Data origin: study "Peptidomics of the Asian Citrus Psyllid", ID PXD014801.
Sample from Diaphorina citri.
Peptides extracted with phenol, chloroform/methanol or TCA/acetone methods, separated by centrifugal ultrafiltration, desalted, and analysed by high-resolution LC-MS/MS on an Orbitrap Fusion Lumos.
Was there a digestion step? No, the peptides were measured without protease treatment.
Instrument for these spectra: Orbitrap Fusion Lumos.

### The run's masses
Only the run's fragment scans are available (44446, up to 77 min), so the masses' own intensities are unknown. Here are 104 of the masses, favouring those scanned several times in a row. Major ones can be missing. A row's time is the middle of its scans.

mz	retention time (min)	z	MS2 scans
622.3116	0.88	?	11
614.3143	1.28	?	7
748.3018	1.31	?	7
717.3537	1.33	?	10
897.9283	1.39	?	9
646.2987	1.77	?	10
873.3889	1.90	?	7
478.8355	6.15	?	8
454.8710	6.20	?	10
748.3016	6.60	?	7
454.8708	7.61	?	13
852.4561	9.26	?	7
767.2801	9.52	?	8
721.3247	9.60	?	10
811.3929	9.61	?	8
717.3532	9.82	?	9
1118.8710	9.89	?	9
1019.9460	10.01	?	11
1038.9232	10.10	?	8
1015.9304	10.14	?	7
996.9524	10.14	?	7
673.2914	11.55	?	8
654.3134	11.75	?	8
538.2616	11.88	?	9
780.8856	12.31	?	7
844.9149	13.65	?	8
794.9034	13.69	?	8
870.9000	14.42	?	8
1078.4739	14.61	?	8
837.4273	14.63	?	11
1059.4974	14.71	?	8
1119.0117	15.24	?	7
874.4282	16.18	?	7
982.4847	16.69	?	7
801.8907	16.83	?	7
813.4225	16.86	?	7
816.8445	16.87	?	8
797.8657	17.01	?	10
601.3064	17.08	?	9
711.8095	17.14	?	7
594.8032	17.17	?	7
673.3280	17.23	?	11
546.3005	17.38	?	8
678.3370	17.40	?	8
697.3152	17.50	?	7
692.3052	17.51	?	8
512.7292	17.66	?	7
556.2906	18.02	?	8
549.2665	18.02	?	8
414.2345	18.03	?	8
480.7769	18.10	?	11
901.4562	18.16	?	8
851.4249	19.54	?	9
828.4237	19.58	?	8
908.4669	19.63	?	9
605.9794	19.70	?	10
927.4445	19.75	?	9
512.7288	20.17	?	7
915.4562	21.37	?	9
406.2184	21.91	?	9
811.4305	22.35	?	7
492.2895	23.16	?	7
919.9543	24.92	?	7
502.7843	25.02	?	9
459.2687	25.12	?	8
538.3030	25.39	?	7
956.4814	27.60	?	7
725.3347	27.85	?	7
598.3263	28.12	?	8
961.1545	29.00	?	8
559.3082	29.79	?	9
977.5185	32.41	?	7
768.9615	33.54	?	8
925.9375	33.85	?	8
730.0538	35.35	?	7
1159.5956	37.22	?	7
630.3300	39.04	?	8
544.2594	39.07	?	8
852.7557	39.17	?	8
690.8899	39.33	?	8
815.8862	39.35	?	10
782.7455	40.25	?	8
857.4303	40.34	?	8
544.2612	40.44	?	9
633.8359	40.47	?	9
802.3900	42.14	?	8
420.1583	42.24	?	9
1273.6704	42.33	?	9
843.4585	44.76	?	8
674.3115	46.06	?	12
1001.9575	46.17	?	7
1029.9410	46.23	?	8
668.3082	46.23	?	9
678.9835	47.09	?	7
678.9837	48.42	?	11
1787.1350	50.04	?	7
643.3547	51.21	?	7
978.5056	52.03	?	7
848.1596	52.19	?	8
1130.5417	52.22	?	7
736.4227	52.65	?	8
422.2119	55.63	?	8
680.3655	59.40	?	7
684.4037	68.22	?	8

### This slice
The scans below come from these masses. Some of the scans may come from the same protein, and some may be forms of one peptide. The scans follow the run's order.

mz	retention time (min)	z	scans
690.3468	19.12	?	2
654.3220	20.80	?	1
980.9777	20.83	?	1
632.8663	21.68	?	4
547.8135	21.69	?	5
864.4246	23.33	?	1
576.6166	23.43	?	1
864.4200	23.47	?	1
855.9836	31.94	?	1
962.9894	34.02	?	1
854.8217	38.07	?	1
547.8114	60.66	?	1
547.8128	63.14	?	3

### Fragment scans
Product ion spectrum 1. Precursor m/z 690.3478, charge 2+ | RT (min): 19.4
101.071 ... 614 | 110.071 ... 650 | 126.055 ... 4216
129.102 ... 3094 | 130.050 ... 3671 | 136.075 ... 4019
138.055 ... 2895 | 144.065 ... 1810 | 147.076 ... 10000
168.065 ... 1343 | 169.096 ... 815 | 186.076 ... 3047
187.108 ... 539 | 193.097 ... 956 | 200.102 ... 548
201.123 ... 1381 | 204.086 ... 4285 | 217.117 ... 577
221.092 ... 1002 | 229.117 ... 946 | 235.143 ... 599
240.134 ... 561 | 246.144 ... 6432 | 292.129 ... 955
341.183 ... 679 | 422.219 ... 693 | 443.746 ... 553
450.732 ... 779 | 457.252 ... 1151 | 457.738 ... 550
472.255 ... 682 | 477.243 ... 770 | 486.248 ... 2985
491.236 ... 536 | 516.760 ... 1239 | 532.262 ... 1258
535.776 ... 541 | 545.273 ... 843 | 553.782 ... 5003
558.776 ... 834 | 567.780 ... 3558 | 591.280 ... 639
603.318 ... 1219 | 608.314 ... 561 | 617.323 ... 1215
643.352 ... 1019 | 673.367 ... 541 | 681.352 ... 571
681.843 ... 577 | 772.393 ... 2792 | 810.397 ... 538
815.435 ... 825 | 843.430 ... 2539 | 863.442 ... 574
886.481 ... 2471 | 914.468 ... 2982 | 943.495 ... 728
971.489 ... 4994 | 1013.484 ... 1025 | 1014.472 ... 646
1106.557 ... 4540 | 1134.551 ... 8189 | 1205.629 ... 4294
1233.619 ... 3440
Assignment: GRKDSVEAAGYVQ
How sure: 99%
Explained peaks: 101.07 -> imm(Q); 130.05 -> y1-NH3; 136.08 -> imm(Y); 147.08 -> y1; 169.10 -> int SV-H2O; 187.11 -> int SV; 193.10 -> int GY-CO; 200.10 -> int AAG; 221.09 -> int GY; 229.12 -> y2-NH3; 246.14 -> y2; 292.13 -> int AGY; 422.22 -> b8 2+; 457.25 -> b4; 457.74 -> b9 2+; 477.24 -> b10-H2O 2+; 486.25 -> b10 2+; 558.78 -> b11-H2O 2+; 567.78 -> b11 2+; 591.28 -> y6-NH3; 643.35 -> b6; 772.39 -> b7; 815.44 -> a8; 843.43 -> b8; 914.47 -> b9; 943.50 -> a10; 971.49 -> b10; 1106.56 -> a11; 1134.55 -> b11; 1205.63 -> a12; 1233.62 -> b12

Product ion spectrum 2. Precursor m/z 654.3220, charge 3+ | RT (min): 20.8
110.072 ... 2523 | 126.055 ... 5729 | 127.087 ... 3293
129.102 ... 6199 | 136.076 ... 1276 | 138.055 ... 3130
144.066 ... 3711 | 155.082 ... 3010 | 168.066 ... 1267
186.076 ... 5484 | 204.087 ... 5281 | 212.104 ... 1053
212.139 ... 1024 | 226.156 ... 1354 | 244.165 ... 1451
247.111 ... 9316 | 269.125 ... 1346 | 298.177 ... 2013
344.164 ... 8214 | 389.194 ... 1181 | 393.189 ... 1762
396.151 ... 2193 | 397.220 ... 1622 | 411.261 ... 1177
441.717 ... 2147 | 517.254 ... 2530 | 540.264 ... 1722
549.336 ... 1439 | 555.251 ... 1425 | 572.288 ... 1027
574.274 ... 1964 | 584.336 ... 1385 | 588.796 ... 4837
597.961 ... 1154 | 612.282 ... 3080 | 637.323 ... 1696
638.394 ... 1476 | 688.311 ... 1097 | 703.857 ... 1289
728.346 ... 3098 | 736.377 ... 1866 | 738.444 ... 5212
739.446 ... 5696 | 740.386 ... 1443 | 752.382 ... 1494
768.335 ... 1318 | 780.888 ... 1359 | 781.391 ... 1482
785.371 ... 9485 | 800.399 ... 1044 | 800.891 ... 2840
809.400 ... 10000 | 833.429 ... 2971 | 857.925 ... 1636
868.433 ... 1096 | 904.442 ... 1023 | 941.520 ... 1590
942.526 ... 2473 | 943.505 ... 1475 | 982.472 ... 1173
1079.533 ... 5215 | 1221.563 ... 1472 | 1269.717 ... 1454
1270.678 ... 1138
Assignment: GPPHQGPGGPPNQKGPGGPPM
How sure: 99%
Explained peaks: 110.07 -> imm(H); 127.09 -> a2; 155.08 -> b2; 212.10 -> int PN; 247.11 -> y2; 269.13 -> int GPGG; 344.16 -> y3; 389.19 -> b4; 393.19 -> b9 2+; 441.72 -> b10 2+; 517.25 -> b5; 540.26 -> y11 2+; 574.27 -> b6; 588.80 -> y12 2+; 612.28 -> y7; 703.86 -> b15 2+; 728.35 -> b8; 740.39 -> y8; 752.38 -> b16 2+; 768.34 -> b9-NH3; 780.89 -> b17 2+; 781.39 -> b17 2+ M+1; 785.37 -> b9; 800.40 -> b18-H2O 2+; 800.89 -> b18-NH3 2+; 809.40 -> b18 2+; 857.93 -> b19 2+; 868.43 -> y9; 982.47 -> y10; 1079.53 -> y11

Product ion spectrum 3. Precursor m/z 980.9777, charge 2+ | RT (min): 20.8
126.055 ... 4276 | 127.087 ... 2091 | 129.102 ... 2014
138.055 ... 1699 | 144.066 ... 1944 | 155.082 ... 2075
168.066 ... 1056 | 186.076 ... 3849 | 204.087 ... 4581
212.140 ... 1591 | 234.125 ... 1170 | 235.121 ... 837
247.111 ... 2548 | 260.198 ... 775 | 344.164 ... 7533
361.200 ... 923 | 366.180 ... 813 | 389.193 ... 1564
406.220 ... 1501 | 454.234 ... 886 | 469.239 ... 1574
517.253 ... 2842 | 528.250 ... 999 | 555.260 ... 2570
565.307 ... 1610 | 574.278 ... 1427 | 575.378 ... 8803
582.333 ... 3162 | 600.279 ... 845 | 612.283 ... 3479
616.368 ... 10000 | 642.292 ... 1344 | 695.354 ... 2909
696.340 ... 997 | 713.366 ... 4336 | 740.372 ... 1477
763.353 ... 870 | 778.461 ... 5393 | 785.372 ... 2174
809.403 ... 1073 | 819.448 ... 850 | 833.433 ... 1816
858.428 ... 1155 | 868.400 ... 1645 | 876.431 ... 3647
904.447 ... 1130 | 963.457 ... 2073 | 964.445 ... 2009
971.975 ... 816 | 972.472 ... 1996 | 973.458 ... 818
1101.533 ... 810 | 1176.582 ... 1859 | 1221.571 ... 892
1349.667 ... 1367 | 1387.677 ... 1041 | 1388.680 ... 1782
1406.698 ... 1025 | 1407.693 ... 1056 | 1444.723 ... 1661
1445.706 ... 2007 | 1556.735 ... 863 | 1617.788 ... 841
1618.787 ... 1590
Same neutral mass as scan 2, in a different charge state and at about the same time. Recurring here: that scan's b5, b6, b9, b18 2+, y2, y3, y7 and y8.
Assignment: GPPHQGPGGPPNQKGPGGPPM
How sure: 99%
Explained peaks: 127.09 -> a2; 155.08 -> b2; 234.13 -> b3-H2O; 247.11 -> y2; 344.16 -> y3; 361.20 -> a4; 366.18 -> int GPPN; 389.19 -> b4; 517.25 -> b5; 555.26 -> y6; 565.31 -> int PPNQK; 574.28 -> b6; 612.28 -> y7; 740.37 -> y8; 785.37 -> b9; 809.40 -> b18 2+; 971.98 -> precursor-H2O 2+; 972.47 -> precursor-NH3 2+; 1176.58 -> y12; 1221.57 -> b13; 1349.67 -> b14; 1387.68 -> y15; 1388.68 -> b15-H2O; 1406.70 -> b15; 1407.69 -> b15 M+1; 1617.79 -> b18; 1618.79 -> b18 M+1

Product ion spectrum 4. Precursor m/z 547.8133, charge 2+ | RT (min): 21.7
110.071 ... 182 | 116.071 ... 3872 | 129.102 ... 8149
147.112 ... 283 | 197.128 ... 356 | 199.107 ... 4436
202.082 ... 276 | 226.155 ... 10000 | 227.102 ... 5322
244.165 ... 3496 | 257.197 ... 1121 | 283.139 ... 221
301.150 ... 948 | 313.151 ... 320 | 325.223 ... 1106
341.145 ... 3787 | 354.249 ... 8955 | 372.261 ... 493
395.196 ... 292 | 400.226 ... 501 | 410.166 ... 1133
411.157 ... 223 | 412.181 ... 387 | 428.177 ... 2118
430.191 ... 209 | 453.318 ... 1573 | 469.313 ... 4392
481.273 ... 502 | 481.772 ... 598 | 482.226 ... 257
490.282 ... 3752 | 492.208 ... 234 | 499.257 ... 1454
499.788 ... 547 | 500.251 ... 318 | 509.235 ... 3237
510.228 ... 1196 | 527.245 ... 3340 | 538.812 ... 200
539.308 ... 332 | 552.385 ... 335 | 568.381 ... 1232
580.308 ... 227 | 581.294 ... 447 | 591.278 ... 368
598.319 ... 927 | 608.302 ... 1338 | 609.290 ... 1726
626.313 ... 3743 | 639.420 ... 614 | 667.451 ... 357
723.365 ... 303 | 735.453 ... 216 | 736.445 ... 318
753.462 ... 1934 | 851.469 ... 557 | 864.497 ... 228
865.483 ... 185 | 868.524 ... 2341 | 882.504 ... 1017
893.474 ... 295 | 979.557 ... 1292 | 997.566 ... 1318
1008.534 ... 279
Assignment: PENSVVPKKP
How sure: 99%
Explained peaks: 116.07 -> y1; 197.13 -> int VP; 199.11 -> a2; 202.08 -> int NS; 226.16 -> y2-H2O; 227.10 -> b2; 244.17 -> y2; 257.20 -> int KK; 283.14 -> int NSV-H2O; 301.15 -> int NSV; 313.15 -> a3; 325.22 -> int VPK; 341.15 -> b3; 354.25 -> y3-H2O; 372.26 -> y3; 410.17 -> b4-H2O; 428.18 -> b4; 430.19 -> int ENSV; 453.32 -> int VPKK; 469.31 -> y4; 481.27 -> b9-H2O 2+; 481.77 -> b9-NH3 2+; 490.28 -> b9 2+; 509.24 -> b5-H2O; 527.25 -> b5; 538.81 -> precursor-H2O 2+; 568.38 -> y5; 598.32 -> a6; 608.30 -> b6-H2O; 609.29 -> b6-NH3; 626.31 -> b6; 667.45 -> y6; 723.37 -> b7; 851.47 -> b8; 868.52 -> y8; 979.56 -> b9; 997.57 -> y9

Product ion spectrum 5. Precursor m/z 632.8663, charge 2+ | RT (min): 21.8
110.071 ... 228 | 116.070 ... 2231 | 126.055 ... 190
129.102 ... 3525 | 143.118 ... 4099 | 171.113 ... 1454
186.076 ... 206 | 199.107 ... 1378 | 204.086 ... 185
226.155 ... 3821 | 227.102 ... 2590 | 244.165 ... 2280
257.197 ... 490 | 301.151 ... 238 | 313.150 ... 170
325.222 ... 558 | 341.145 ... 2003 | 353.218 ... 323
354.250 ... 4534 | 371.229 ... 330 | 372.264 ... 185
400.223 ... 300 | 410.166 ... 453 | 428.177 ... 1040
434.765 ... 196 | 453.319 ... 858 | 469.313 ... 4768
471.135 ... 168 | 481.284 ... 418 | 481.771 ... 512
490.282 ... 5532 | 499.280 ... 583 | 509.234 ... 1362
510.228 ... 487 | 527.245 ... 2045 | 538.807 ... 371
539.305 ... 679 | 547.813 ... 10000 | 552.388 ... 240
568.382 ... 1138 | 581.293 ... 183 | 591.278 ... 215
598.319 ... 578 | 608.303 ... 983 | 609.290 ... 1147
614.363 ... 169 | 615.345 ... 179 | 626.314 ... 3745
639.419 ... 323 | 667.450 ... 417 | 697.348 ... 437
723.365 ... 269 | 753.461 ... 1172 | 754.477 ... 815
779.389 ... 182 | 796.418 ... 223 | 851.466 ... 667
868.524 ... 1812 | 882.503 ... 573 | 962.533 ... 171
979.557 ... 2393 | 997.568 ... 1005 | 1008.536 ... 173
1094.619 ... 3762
Relative to scan 4, this peptide measures about 170.11 Da heavier. Shared peaks include that scan's y1, y2, y3, y4, y5, y6, y8 and y9. Shifted by that mass: that scan's b5 to 697.35 (b7 here), b6 to 796.42 (b8 here).
Assignment: AVPENSVVPKKP
How sure: 99%
Explained peaks: 116.07 -> y1; 143.12 -> a2; 171.11 -> b2; 199.11 -> int PE-CO; 226.16 -> y2-H2O; 227.10 -> int PE; 244.17 -> y2; 257.20 -> int KK; 301.15 -> int NSV; 325.22 -> int VPK; 341.15 -> int PEN; 354.25 -> y3-H2O; 372.26 -> y3; 428.18 -> int PENS; 434.77 -> y8 2+; 453.32 -> int VPKK; 469.31 -> y4; 490.28 -> y9-H2O 2+; 527.25 -> int PENSV; 538.81 -> y10-H2O 2+; 539.31 -> y10-NH3 2+; 547.81 -> y10 2+; 568.38 -> y5; 626.31 -> int PENSVV; 667.45 -> y6; 697.35 -> b7; 754.48 -> y7; 779.39 -> b8-NH3; 796.42 -> b8; 868.52 -> y8; 979.56 -> y9-H2O; 997.57 -> y9; 1094.62 -> y10

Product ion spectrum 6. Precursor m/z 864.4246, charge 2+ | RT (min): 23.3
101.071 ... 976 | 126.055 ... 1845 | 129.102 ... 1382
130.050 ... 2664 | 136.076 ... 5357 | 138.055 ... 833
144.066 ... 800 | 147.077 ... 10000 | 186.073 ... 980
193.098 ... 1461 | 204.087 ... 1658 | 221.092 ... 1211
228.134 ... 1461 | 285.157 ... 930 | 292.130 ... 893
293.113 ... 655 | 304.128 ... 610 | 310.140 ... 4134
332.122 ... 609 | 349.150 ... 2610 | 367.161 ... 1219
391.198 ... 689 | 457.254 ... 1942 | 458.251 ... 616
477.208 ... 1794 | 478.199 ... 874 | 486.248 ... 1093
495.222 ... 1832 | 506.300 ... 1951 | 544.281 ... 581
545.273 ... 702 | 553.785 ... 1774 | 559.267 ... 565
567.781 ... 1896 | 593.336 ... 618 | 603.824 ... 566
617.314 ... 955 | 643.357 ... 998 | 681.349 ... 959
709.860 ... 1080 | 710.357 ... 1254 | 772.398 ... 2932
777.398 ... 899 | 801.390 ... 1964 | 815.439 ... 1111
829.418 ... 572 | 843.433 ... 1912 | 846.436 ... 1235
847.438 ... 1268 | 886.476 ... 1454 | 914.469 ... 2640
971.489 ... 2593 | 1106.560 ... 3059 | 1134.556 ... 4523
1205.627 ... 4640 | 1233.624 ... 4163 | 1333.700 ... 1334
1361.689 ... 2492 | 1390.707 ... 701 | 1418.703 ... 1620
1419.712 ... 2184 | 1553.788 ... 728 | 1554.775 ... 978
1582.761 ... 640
Compared with scan 1, this peptide measures about 348.15 Da heavier. Recurring here: scan 1's b8, b9, b10, b10 2+, b11, b11 2+, b12 and y1.
Assignment: GRKDSVEAAGYVQGYQ
How sure: 99%
Explained peaks: 101.07 -> imm(Q); 130.05 -> y1-NH3; 136.08 -> imm(Y); 147.08 -> y1; 193.10 -> int GY-CO; 221.09 -> int GY; 228.13 -> int VQ; 285.16 -> int VQG; 292.13 -> y2-H2O; 293.11 -> y2-NH3; 310.14 -> y2; 349.15 -> y3-H2O; 367.16 -> y3; 391.20 -> int YVQ; 457.25 -> b4; 477.21 -> y4-H2O; 478.20 -> y4-NH3; 486.25 -> b10 2+; 495.22 -> y4; 544.28 -> b5; 559.27 -> b11-NH3 2+; 567.78 -> b11 2+; 617.31 -> b12 2+; 643.36 -> b6; 681.35 -> b13 2+; 709.86 -> b14 2+; 710.36 -> b14 2+ M+1; 772.40 -> b7; 815.44 -> a8; 843.43 -> b8; 886.48 -> a9; 914.47 -> b9; 971.49 -> b10; 1106.56 -> a11; 1134.56 -> b11; 1205.63 -> a12; 1233.62 -> b12; 1361.69 -> b13; 1390.71 -> a14; 1418.70 -> b14; 1419.71 -> b14 M+1

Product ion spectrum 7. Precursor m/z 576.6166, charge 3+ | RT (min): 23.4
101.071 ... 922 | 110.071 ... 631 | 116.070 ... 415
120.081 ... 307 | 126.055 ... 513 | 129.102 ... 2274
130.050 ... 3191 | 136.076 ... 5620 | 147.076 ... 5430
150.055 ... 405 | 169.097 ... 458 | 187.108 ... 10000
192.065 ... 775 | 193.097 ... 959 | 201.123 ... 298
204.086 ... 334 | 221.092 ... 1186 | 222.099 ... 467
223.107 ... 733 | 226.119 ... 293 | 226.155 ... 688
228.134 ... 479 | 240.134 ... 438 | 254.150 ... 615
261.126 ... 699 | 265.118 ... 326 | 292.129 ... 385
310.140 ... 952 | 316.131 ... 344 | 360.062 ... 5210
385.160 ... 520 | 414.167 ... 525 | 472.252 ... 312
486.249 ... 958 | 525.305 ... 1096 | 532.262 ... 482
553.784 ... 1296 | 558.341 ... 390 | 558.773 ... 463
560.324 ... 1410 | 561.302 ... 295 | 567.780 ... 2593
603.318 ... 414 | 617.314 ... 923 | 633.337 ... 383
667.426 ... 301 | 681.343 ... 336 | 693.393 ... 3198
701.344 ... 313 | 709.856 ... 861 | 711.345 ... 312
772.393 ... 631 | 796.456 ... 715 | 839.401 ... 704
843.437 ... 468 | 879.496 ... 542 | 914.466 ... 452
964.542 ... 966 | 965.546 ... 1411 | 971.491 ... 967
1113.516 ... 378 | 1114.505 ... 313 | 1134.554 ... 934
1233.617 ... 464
The same neutral mass as scan 6, at another charge and at about the same time. Shared peaks include scan 6's b11, b11 2+, b12, b12 2+, b13 2+, b14 2+, y1 and y2.
Assignment: GRKDSVEAAGYVQGYQ
How sure: 99%
Explained peaks: 101.07 -> imm(Q); 130.05 -> y1-NH3; 136.08 -> imm(Y); 147.08 -> y1; 292.13 -> y2-H2O; 310.14 -> y2; 486.25 -> b10 2+; 558.77 -> b11-H2O 2+; 567.78 -> b11 2+; 617.31 -> b12 2+; 681.34 -> b13 2+; 701.34 -> b14-NH3 2+; 709.86 -> b14 2+; 772.39 -> b7; 843.44 -> b8; 914.47 -> b9; 971.49 -> b10; 1134.55 -> b11; 1233.62 -> b12

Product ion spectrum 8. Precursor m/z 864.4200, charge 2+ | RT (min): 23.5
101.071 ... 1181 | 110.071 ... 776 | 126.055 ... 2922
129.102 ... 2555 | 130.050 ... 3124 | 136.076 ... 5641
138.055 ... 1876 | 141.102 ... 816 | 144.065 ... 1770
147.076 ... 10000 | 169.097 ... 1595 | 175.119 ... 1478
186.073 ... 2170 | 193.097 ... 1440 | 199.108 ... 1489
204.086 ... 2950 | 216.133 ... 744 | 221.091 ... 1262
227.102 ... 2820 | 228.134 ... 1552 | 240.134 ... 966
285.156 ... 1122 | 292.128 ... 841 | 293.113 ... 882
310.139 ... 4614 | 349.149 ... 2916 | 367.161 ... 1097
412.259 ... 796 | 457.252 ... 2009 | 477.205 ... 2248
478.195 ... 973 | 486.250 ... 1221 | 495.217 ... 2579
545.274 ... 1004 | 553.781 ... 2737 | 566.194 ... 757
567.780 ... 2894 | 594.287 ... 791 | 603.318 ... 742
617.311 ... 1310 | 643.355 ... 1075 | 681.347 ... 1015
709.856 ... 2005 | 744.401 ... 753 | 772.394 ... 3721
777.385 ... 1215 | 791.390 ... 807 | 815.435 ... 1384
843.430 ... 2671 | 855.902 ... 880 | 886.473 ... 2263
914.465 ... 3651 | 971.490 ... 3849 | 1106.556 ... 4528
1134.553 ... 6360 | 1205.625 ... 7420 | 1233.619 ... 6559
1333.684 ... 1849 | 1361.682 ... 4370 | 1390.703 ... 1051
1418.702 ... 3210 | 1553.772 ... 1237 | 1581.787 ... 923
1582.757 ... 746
The same neutral mass as scan 7, at another charge and at about the same time. Shared peaks include that scan's b11, b11 2+, b12, b12 2+, b13 2+, b14 2+, y1 and y2.
Assignment: GRKDSVEAAGYVQGYQ
How sure: 99%
Explained peaks: 101.07 -> imm(Q); 130.05 -> y1-NH3; 136.08 -> imm(Y); 147.08 -> y1; 193.10 -> int GY-CO; 221.09 -> int GY; 228.13 -> int VQ; 285.16 -> int VQG; 292.13 -> y2-H2O; 293.11 -> y2-NH3; 310.14 -> y2; 349.15 -> y3-H2O; 367.16 -> y3; 457.25 -> b4; 477.21 -> y4-H2O; 478.20 -> y4-NH3; 486.25 -> b10 2+; 495.22 -> y4; 567.78 -> b11 2+; 594.29 -> y5; 617.31 -> b12 2+; 643.36 -> b6; 681.35 -> b13 2+; 709.86 -> b14 2+; 744.40 -> a7; 772.39 -> b7; 791.39 -> b15 2+; 815.44 -> a8; 843.43 -> b8; 855.90 -> precursor-NH3 2+; 886.47 -> a9; 914.47 -> b9; 971.49 -> b10; 1106.56 -> a11; 1134.55 -> b11; 1205.63 -> a12; 1233.62 -> b12; 1333.68 -> a13; 1361.68 -> b13; 1390.70 -> a14; 1418.70 -> b14

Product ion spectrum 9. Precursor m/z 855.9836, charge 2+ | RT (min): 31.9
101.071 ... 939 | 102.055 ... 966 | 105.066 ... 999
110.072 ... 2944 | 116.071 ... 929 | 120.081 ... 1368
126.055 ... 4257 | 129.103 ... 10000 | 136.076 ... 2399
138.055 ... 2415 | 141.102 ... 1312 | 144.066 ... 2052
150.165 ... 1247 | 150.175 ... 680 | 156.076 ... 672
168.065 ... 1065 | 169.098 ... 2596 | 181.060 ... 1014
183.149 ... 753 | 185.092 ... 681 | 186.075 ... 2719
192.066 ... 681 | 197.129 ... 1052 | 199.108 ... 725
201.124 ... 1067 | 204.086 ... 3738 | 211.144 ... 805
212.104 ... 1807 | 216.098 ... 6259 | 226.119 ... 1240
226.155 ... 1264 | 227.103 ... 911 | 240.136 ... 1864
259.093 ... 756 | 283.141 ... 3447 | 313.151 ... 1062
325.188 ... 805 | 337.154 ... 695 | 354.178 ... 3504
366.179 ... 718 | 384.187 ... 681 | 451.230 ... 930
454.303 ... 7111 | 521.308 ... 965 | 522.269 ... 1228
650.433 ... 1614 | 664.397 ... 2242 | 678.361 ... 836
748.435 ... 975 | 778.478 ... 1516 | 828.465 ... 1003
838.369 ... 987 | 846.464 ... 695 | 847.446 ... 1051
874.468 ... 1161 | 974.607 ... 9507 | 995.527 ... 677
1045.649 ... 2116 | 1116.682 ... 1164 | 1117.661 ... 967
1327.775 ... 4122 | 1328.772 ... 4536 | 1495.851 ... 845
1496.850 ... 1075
Assignment: SQPAPNAAPVGAPVPPLK
How sure: 99%
Explained peaks: 101.07 -> imm(Q); 129.10 -> y1-H2O; 216.10 -> b2; 226.12 -> int GAP; 240.14 -> int AAP; 283.14 -> int APN; 313.15 -> b3; 325.19 -> int APVG; 354.18 -> int APNA; 366.18 -> b4-H2O; 384.19 -> b4; 451.23 -> int PAPNA; 454.30 -> y4; 521.31 -> int PVGAPV; 522.27 -> int PAPNAA; 650.43 -> y6; 664.40 -> y14 2+; 748.44 -> y16 2+; 778.48 -> y8; 974.61 -> y10; 1045.65 -> y11; 1116.68 -> y12; 1327.78 -> y14; 1328.77 -> y14 M+1; 1495.85 -> y16; 1496.85 -> y16 M+1

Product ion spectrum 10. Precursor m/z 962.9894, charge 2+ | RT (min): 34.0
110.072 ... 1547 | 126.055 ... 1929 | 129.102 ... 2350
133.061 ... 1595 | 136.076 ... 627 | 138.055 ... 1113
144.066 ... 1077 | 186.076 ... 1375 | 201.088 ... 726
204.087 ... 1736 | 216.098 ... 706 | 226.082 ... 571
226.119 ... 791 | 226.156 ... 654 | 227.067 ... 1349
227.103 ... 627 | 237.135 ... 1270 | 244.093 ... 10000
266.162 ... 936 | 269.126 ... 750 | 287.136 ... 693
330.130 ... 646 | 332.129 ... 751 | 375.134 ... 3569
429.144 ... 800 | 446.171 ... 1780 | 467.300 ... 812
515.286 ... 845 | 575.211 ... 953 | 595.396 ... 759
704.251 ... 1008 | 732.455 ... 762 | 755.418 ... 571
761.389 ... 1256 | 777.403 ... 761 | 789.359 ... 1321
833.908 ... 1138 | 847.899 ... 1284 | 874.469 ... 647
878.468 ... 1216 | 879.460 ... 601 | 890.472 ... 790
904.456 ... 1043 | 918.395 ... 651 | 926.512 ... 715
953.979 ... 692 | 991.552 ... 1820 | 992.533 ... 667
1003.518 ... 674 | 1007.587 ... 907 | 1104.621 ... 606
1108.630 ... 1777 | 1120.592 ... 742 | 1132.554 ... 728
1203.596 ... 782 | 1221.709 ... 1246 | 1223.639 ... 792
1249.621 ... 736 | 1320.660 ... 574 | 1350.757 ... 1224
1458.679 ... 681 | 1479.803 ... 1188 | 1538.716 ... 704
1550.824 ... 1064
Assignment: DQMAEELTFQHKHVIV
How sure: 90%
Explained peaks: 110.07 -> imm(H); 201.09 -> int AE; 216.10 -> a2; 226.08 -> b2-H2O; 227.07 -> b2-NH3; 237.14 -> int HV; 244.09 -> b2; 266.16 -> int HK; 330.13 -> int AEE; 332.13 -> int MAE; 375.13 -> b3; 429.14 -> b4-NH3; 446.17 -> b4; 467.30 -> y4; 575.21 -> b5; 595.40 -> y5; 704.25 -> b6; 732.46 -> y6; 789.36 -> b13-H2O 2+; 847.90 -> b14 2+; 904.46 -> b15 2+; 918.40 -> b8; 953.98 -> precursor-H2O 2+; 1007.59 -> y8; 1108.63 -> y9; 1221.71 -> y10; 1350.76 -> y11; 1458.68 -> b12; 1479.80 -> y12; 1550.82 -> y13

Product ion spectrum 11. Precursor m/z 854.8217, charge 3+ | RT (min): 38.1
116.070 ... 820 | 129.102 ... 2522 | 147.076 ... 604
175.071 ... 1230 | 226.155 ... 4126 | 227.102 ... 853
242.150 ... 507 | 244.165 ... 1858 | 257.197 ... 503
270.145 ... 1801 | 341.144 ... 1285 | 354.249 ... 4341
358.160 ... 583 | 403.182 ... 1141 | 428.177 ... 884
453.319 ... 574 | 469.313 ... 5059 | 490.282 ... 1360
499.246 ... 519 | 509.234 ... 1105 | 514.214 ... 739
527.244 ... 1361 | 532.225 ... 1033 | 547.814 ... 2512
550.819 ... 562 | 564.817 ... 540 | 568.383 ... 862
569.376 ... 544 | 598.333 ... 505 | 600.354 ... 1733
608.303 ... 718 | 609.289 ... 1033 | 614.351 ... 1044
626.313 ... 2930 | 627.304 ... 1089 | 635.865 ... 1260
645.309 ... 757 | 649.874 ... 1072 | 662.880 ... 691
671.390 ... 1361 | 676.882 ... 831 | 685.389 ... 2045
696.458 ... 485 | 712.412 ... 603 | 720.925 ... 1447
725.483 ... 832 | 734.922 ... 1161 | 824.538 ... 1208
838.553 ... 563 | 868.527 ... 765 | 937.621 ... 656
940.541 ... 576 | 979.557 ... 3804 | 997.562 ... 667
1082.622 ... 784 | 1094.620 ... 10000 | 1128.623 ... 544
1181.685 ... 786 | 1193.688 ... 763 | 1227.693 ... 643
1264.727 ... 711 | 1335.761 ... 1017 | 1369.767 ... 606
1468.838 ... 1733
Compared with scan 5, this peptide measures about 1297.73 Da heavier. Shared peaks include that scan's y1, y2, y4, y5, y8, y9, y10 and y10 2+. Shifted by that mass: that scan's b2 to 1468.84 (b14 here).
Assignment: SSLDELKKNLVAAVPENSVVPKKP
How sure: 99%
Explained peaks: 116.07 -> y1; 147.08 -> a2; 175.07 -> b2; 226.16 -> y2-H2O; 227.10 -> int PE; 242.15 -> int VAA; 244.17 -> y2; 257.20 -> int KK; 270.15 -> b3-H2O; 341.14 -> int PEN; 354.25 -> y3-H2O; 358.16 -> int LDE; 403.18 -> b4; 428.18 -> int PENS; 453.32 -> int VPKK; 469.31 -> y4; 490.28 -> y9-H2O 2+; 514.21 -> b5-H2O; 527.24 -> int PENSV; 532.23 -> b5; 547.81 -> y10 2+; 564.82 -> b10 2+; 568.38 -> y5; 614.35 -> b11 2+; 626.31 -> int PENSVV; 627.30 -> b6-H2O; 645.31 -> b6; 649.87 -> b12 2+; 685.39 -> b13 2+; 734.92 -> b14 2+; 868.53 -> y8; 979.56 -> y9-H2O; 997.56 -> y9; 1094.62 -> y10; 1128.62 -> b10; 1193.69 -> y11; 1227.69 -> b11; 1264.73 -> y12; 1335.76 -> y13; 1369.77 -> b13; 1468.84 -> b14

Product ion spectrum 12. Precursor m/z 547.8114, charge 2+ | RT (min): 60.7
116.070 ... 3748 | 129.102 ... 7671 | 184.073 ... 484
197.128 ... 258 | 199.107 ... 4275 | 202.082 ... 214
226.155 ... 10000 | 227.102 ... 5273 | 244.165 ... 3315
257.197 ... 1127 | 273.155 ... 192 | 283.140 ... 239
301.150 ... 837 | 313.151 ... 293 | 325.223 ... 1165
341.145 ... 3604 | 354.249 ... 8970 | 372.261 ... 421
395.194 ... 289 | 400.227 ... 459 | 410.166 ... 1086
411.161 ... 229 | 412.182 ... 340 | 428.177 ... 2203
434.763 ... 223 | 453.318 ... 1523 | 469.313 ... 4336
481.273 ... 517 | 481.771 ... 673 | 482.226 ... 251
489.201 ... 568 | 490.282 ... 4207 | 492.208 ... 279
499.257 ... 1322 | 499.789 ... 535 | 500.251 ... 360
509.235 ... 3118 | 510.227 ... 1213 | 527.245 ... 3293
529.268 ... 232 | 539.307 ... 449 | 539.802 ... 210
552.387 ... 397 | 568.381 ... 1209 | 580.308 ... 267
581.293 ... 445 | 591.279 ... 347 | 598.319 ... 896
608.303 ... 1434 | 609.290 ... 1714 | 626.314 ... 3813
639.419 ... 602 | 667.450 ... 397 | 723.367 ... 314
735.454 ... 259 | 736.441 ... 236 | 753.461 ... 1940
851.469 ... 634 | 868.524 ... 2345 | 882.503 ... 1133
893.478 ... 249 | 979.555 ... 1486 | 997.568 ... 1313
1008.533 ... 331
Same precursor as scan 4, but 39 min later. The peaks in common include scan 4's y1, y2, y3, y4, y5, y6, y8 and y9.
Assignment: PENSVVPKKP
How sure: 99%
Explained peaks: 116.07 -> y1; 184.07 -> int NS-H2O; 197.13 -> int VP; 199.11 -> a2; 202.08 -> int NS; 226.16 -> y2-H2O; 227.10 -> b2; 244.17 -> y2; 257.20 -> int KK; 283.14 -> int NSV-H2O; 301.15 -> int NSV; 313.15 -> a3; 325.22 -> int VPK; 341.15 -> b3; 354.25 -> y3-H2O; 372.26 -> y3; 410.17 -> b4-H2O; 428.18 -> b4; 434.76 -> y8 2+; 453.32 -> int VPKK; 469.31 -> y4; 481.27 -> b9-H2O 2+; 481.77 -> b9-NH3 2+; 490.28 -> b9 2+; 509.24 -> b5-H2O; 527.25 -> b5; 568.38 -> y5; 598.32 -> a6; 608.30 -> b6-H2O; 609.29 -> b6-NH3; 626.31 -> b6; 667.45 -> y6; 723.37 -> b7; 851.47 -> b8; 868.52 -> y8; 979.56 -> b9; 997.57 -> y9

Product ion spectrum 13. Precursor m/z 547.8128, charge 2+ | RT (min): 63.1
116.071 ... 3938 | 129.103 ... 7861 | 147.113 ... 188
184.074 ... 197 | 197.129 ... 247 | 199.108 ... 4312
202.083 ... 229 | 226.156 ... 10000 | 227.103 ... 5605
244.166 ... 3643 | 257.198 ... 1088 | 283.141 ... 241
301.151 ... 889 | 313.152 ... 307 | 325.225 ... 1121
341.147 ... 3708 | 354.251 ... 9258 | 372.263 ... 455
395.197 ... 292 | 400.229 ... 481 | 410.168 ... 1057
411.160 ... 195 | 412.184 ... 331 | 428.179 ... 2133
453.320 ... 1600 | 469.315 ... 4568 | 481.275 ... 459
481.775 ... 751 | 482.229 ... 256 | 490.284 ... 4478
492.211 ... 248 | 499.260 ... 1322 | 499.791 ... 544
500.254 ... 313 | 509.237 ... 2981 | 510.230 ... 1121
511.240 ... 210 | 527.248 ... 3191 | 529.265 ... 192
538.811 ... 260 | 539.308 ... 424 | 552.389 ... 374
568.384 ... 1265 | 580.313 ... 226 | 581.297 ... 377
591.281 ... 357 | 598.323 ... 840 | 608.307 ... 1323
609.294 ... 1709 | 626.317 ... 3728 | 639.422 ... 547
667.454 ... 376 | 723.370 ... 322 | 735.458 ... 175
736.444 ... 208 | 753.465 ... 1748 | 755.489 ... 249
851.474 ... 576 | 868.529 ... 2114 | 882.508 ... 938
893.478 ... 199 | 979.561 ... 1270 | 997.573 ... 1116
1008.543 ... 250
Same precursor as scan 4, but 41 min later. Recurring here: that scan's y1, y2, y3, y4, y5, y6, y8 and y9.
Assignment: PENSVVPKKP
How sure: 99%
Explained peaks: 116.07 -> y1; 184.07 -> int NS-H2O; 197.13 -> int VP; 199.11 -> a2; 202.08 -> int NS; 226.16 -> y2-H2O; 227.10 -> b2; 244.17 -> y2; 257.20 -> int KK; 283.14 -> int NSV-H2O; 301.15 -> int NSV; 313.15 -> a3; 325.23 -> int VPK; 341.15 -> b3; 354.25 -> y3-H2O; 372.26 -> y3; 410.17 -> b4-H2O; 428.18 -> b4; 453.32 -> int VPKK; 469.32 -> y4; 481.28 -> b9-H2O 2+; 481.78 -> b9-NH3 2+; 490.28 -> b9 2+; 509.24 -> b5-H2O; 527.25 -> b5; 538.81 -> precursor-H2O 2+; 539.31 -> precursor-NH3 2+; 568.38 -> y5; 598.32 -> a6; 608.31 -> b6-H2O; 609.29 -> b6-NH3; 626.32 -> b6; 667.45 -> y6; 723.37 -> b7; 868.53 -> y8; 979.56 -> b9; 997.57 -> y9

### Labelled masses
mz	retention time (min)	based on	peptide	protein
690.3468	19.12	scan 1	GRKDSVEAAGYVQ	TPPP family protein CG45057 (A0A1S3DFH9)
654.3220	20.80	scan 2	GPPHQGPGGPPNQKGPGGPPM	Proline-rich protein 2-like (A0A1S3D766)
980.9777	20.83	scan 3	GPPHQGPGGPPNQKGPGGPPM	Proline-rich protein 2-like (A0A1S3D766)
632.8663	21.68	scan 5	AVPENSVVPKKP	Uncharacterized protein LOC103515738 isoform X1 (A0A1S3DC18)
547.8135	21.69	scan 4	PENSVVPKKP	Uncharacterized protein LOC103515738 isoform X1 (A0A1S3DC18)
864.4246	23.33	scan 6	GRKDSVEAAGYVQGYQ	TPPP family protein CG45057 (A0A1S3DFH9)
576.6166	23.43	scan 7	GRKDSVEAAGYVQGYQ	TPPP family protein CG45057 (A0A1S3DFH9)
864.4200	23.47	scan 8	GRKDSVEAAGYVQGYQ	TPPP family protein CG45057 (A0A1S3DFH9)
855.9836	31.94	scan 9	SQPAPNAAPVGAPVPPLK	Proline-rich protein 2-like (A0A1S3D766)
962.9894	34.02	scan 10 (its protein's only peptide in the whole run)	DQMAEELTFQHKHVIV	Uncharacterized protein LOC103510105 isoform X1 (A0A1S4ECI0) (rests on one peptide)
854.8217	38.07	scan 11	SSLDELKKNLVAAVPENSVVPKKP	Uncharacterized protein LOC103515738 isoform X1 (A0A1S3DC18)
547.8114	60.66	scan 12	PENSVVPKKP	Uncharacterized protein LOC103515738 isoform X1 (A0A1S3DC18)
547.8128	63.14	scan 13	PENSVVPKKP	Uncharacterized protein LOC103515738 isoform X1 (A0A1S3DC18)

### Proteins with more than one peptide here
- Scans 1, 6, 7 and 8: 2 peptides of TPPP family protein CG45057 (LOC103517436, A0A1S3DFH9). These scans cover residues 197-212 of its 221 residues.
- Scans 2, 3 and 9: 2 peptides of Proline-rich protein 2-like (LOC103511948, A0A1S3D766). These scans cover residues 28-48 and 101-118 of its 265 residues.
- Scans 4, 5, 11, 12 and 13: 3 peptides of Uncharacterized protein LOC103515738 isoform X1 (LOC103515738, A0A1S3DC18). These scans cover residues 80-103 of its 103 residues.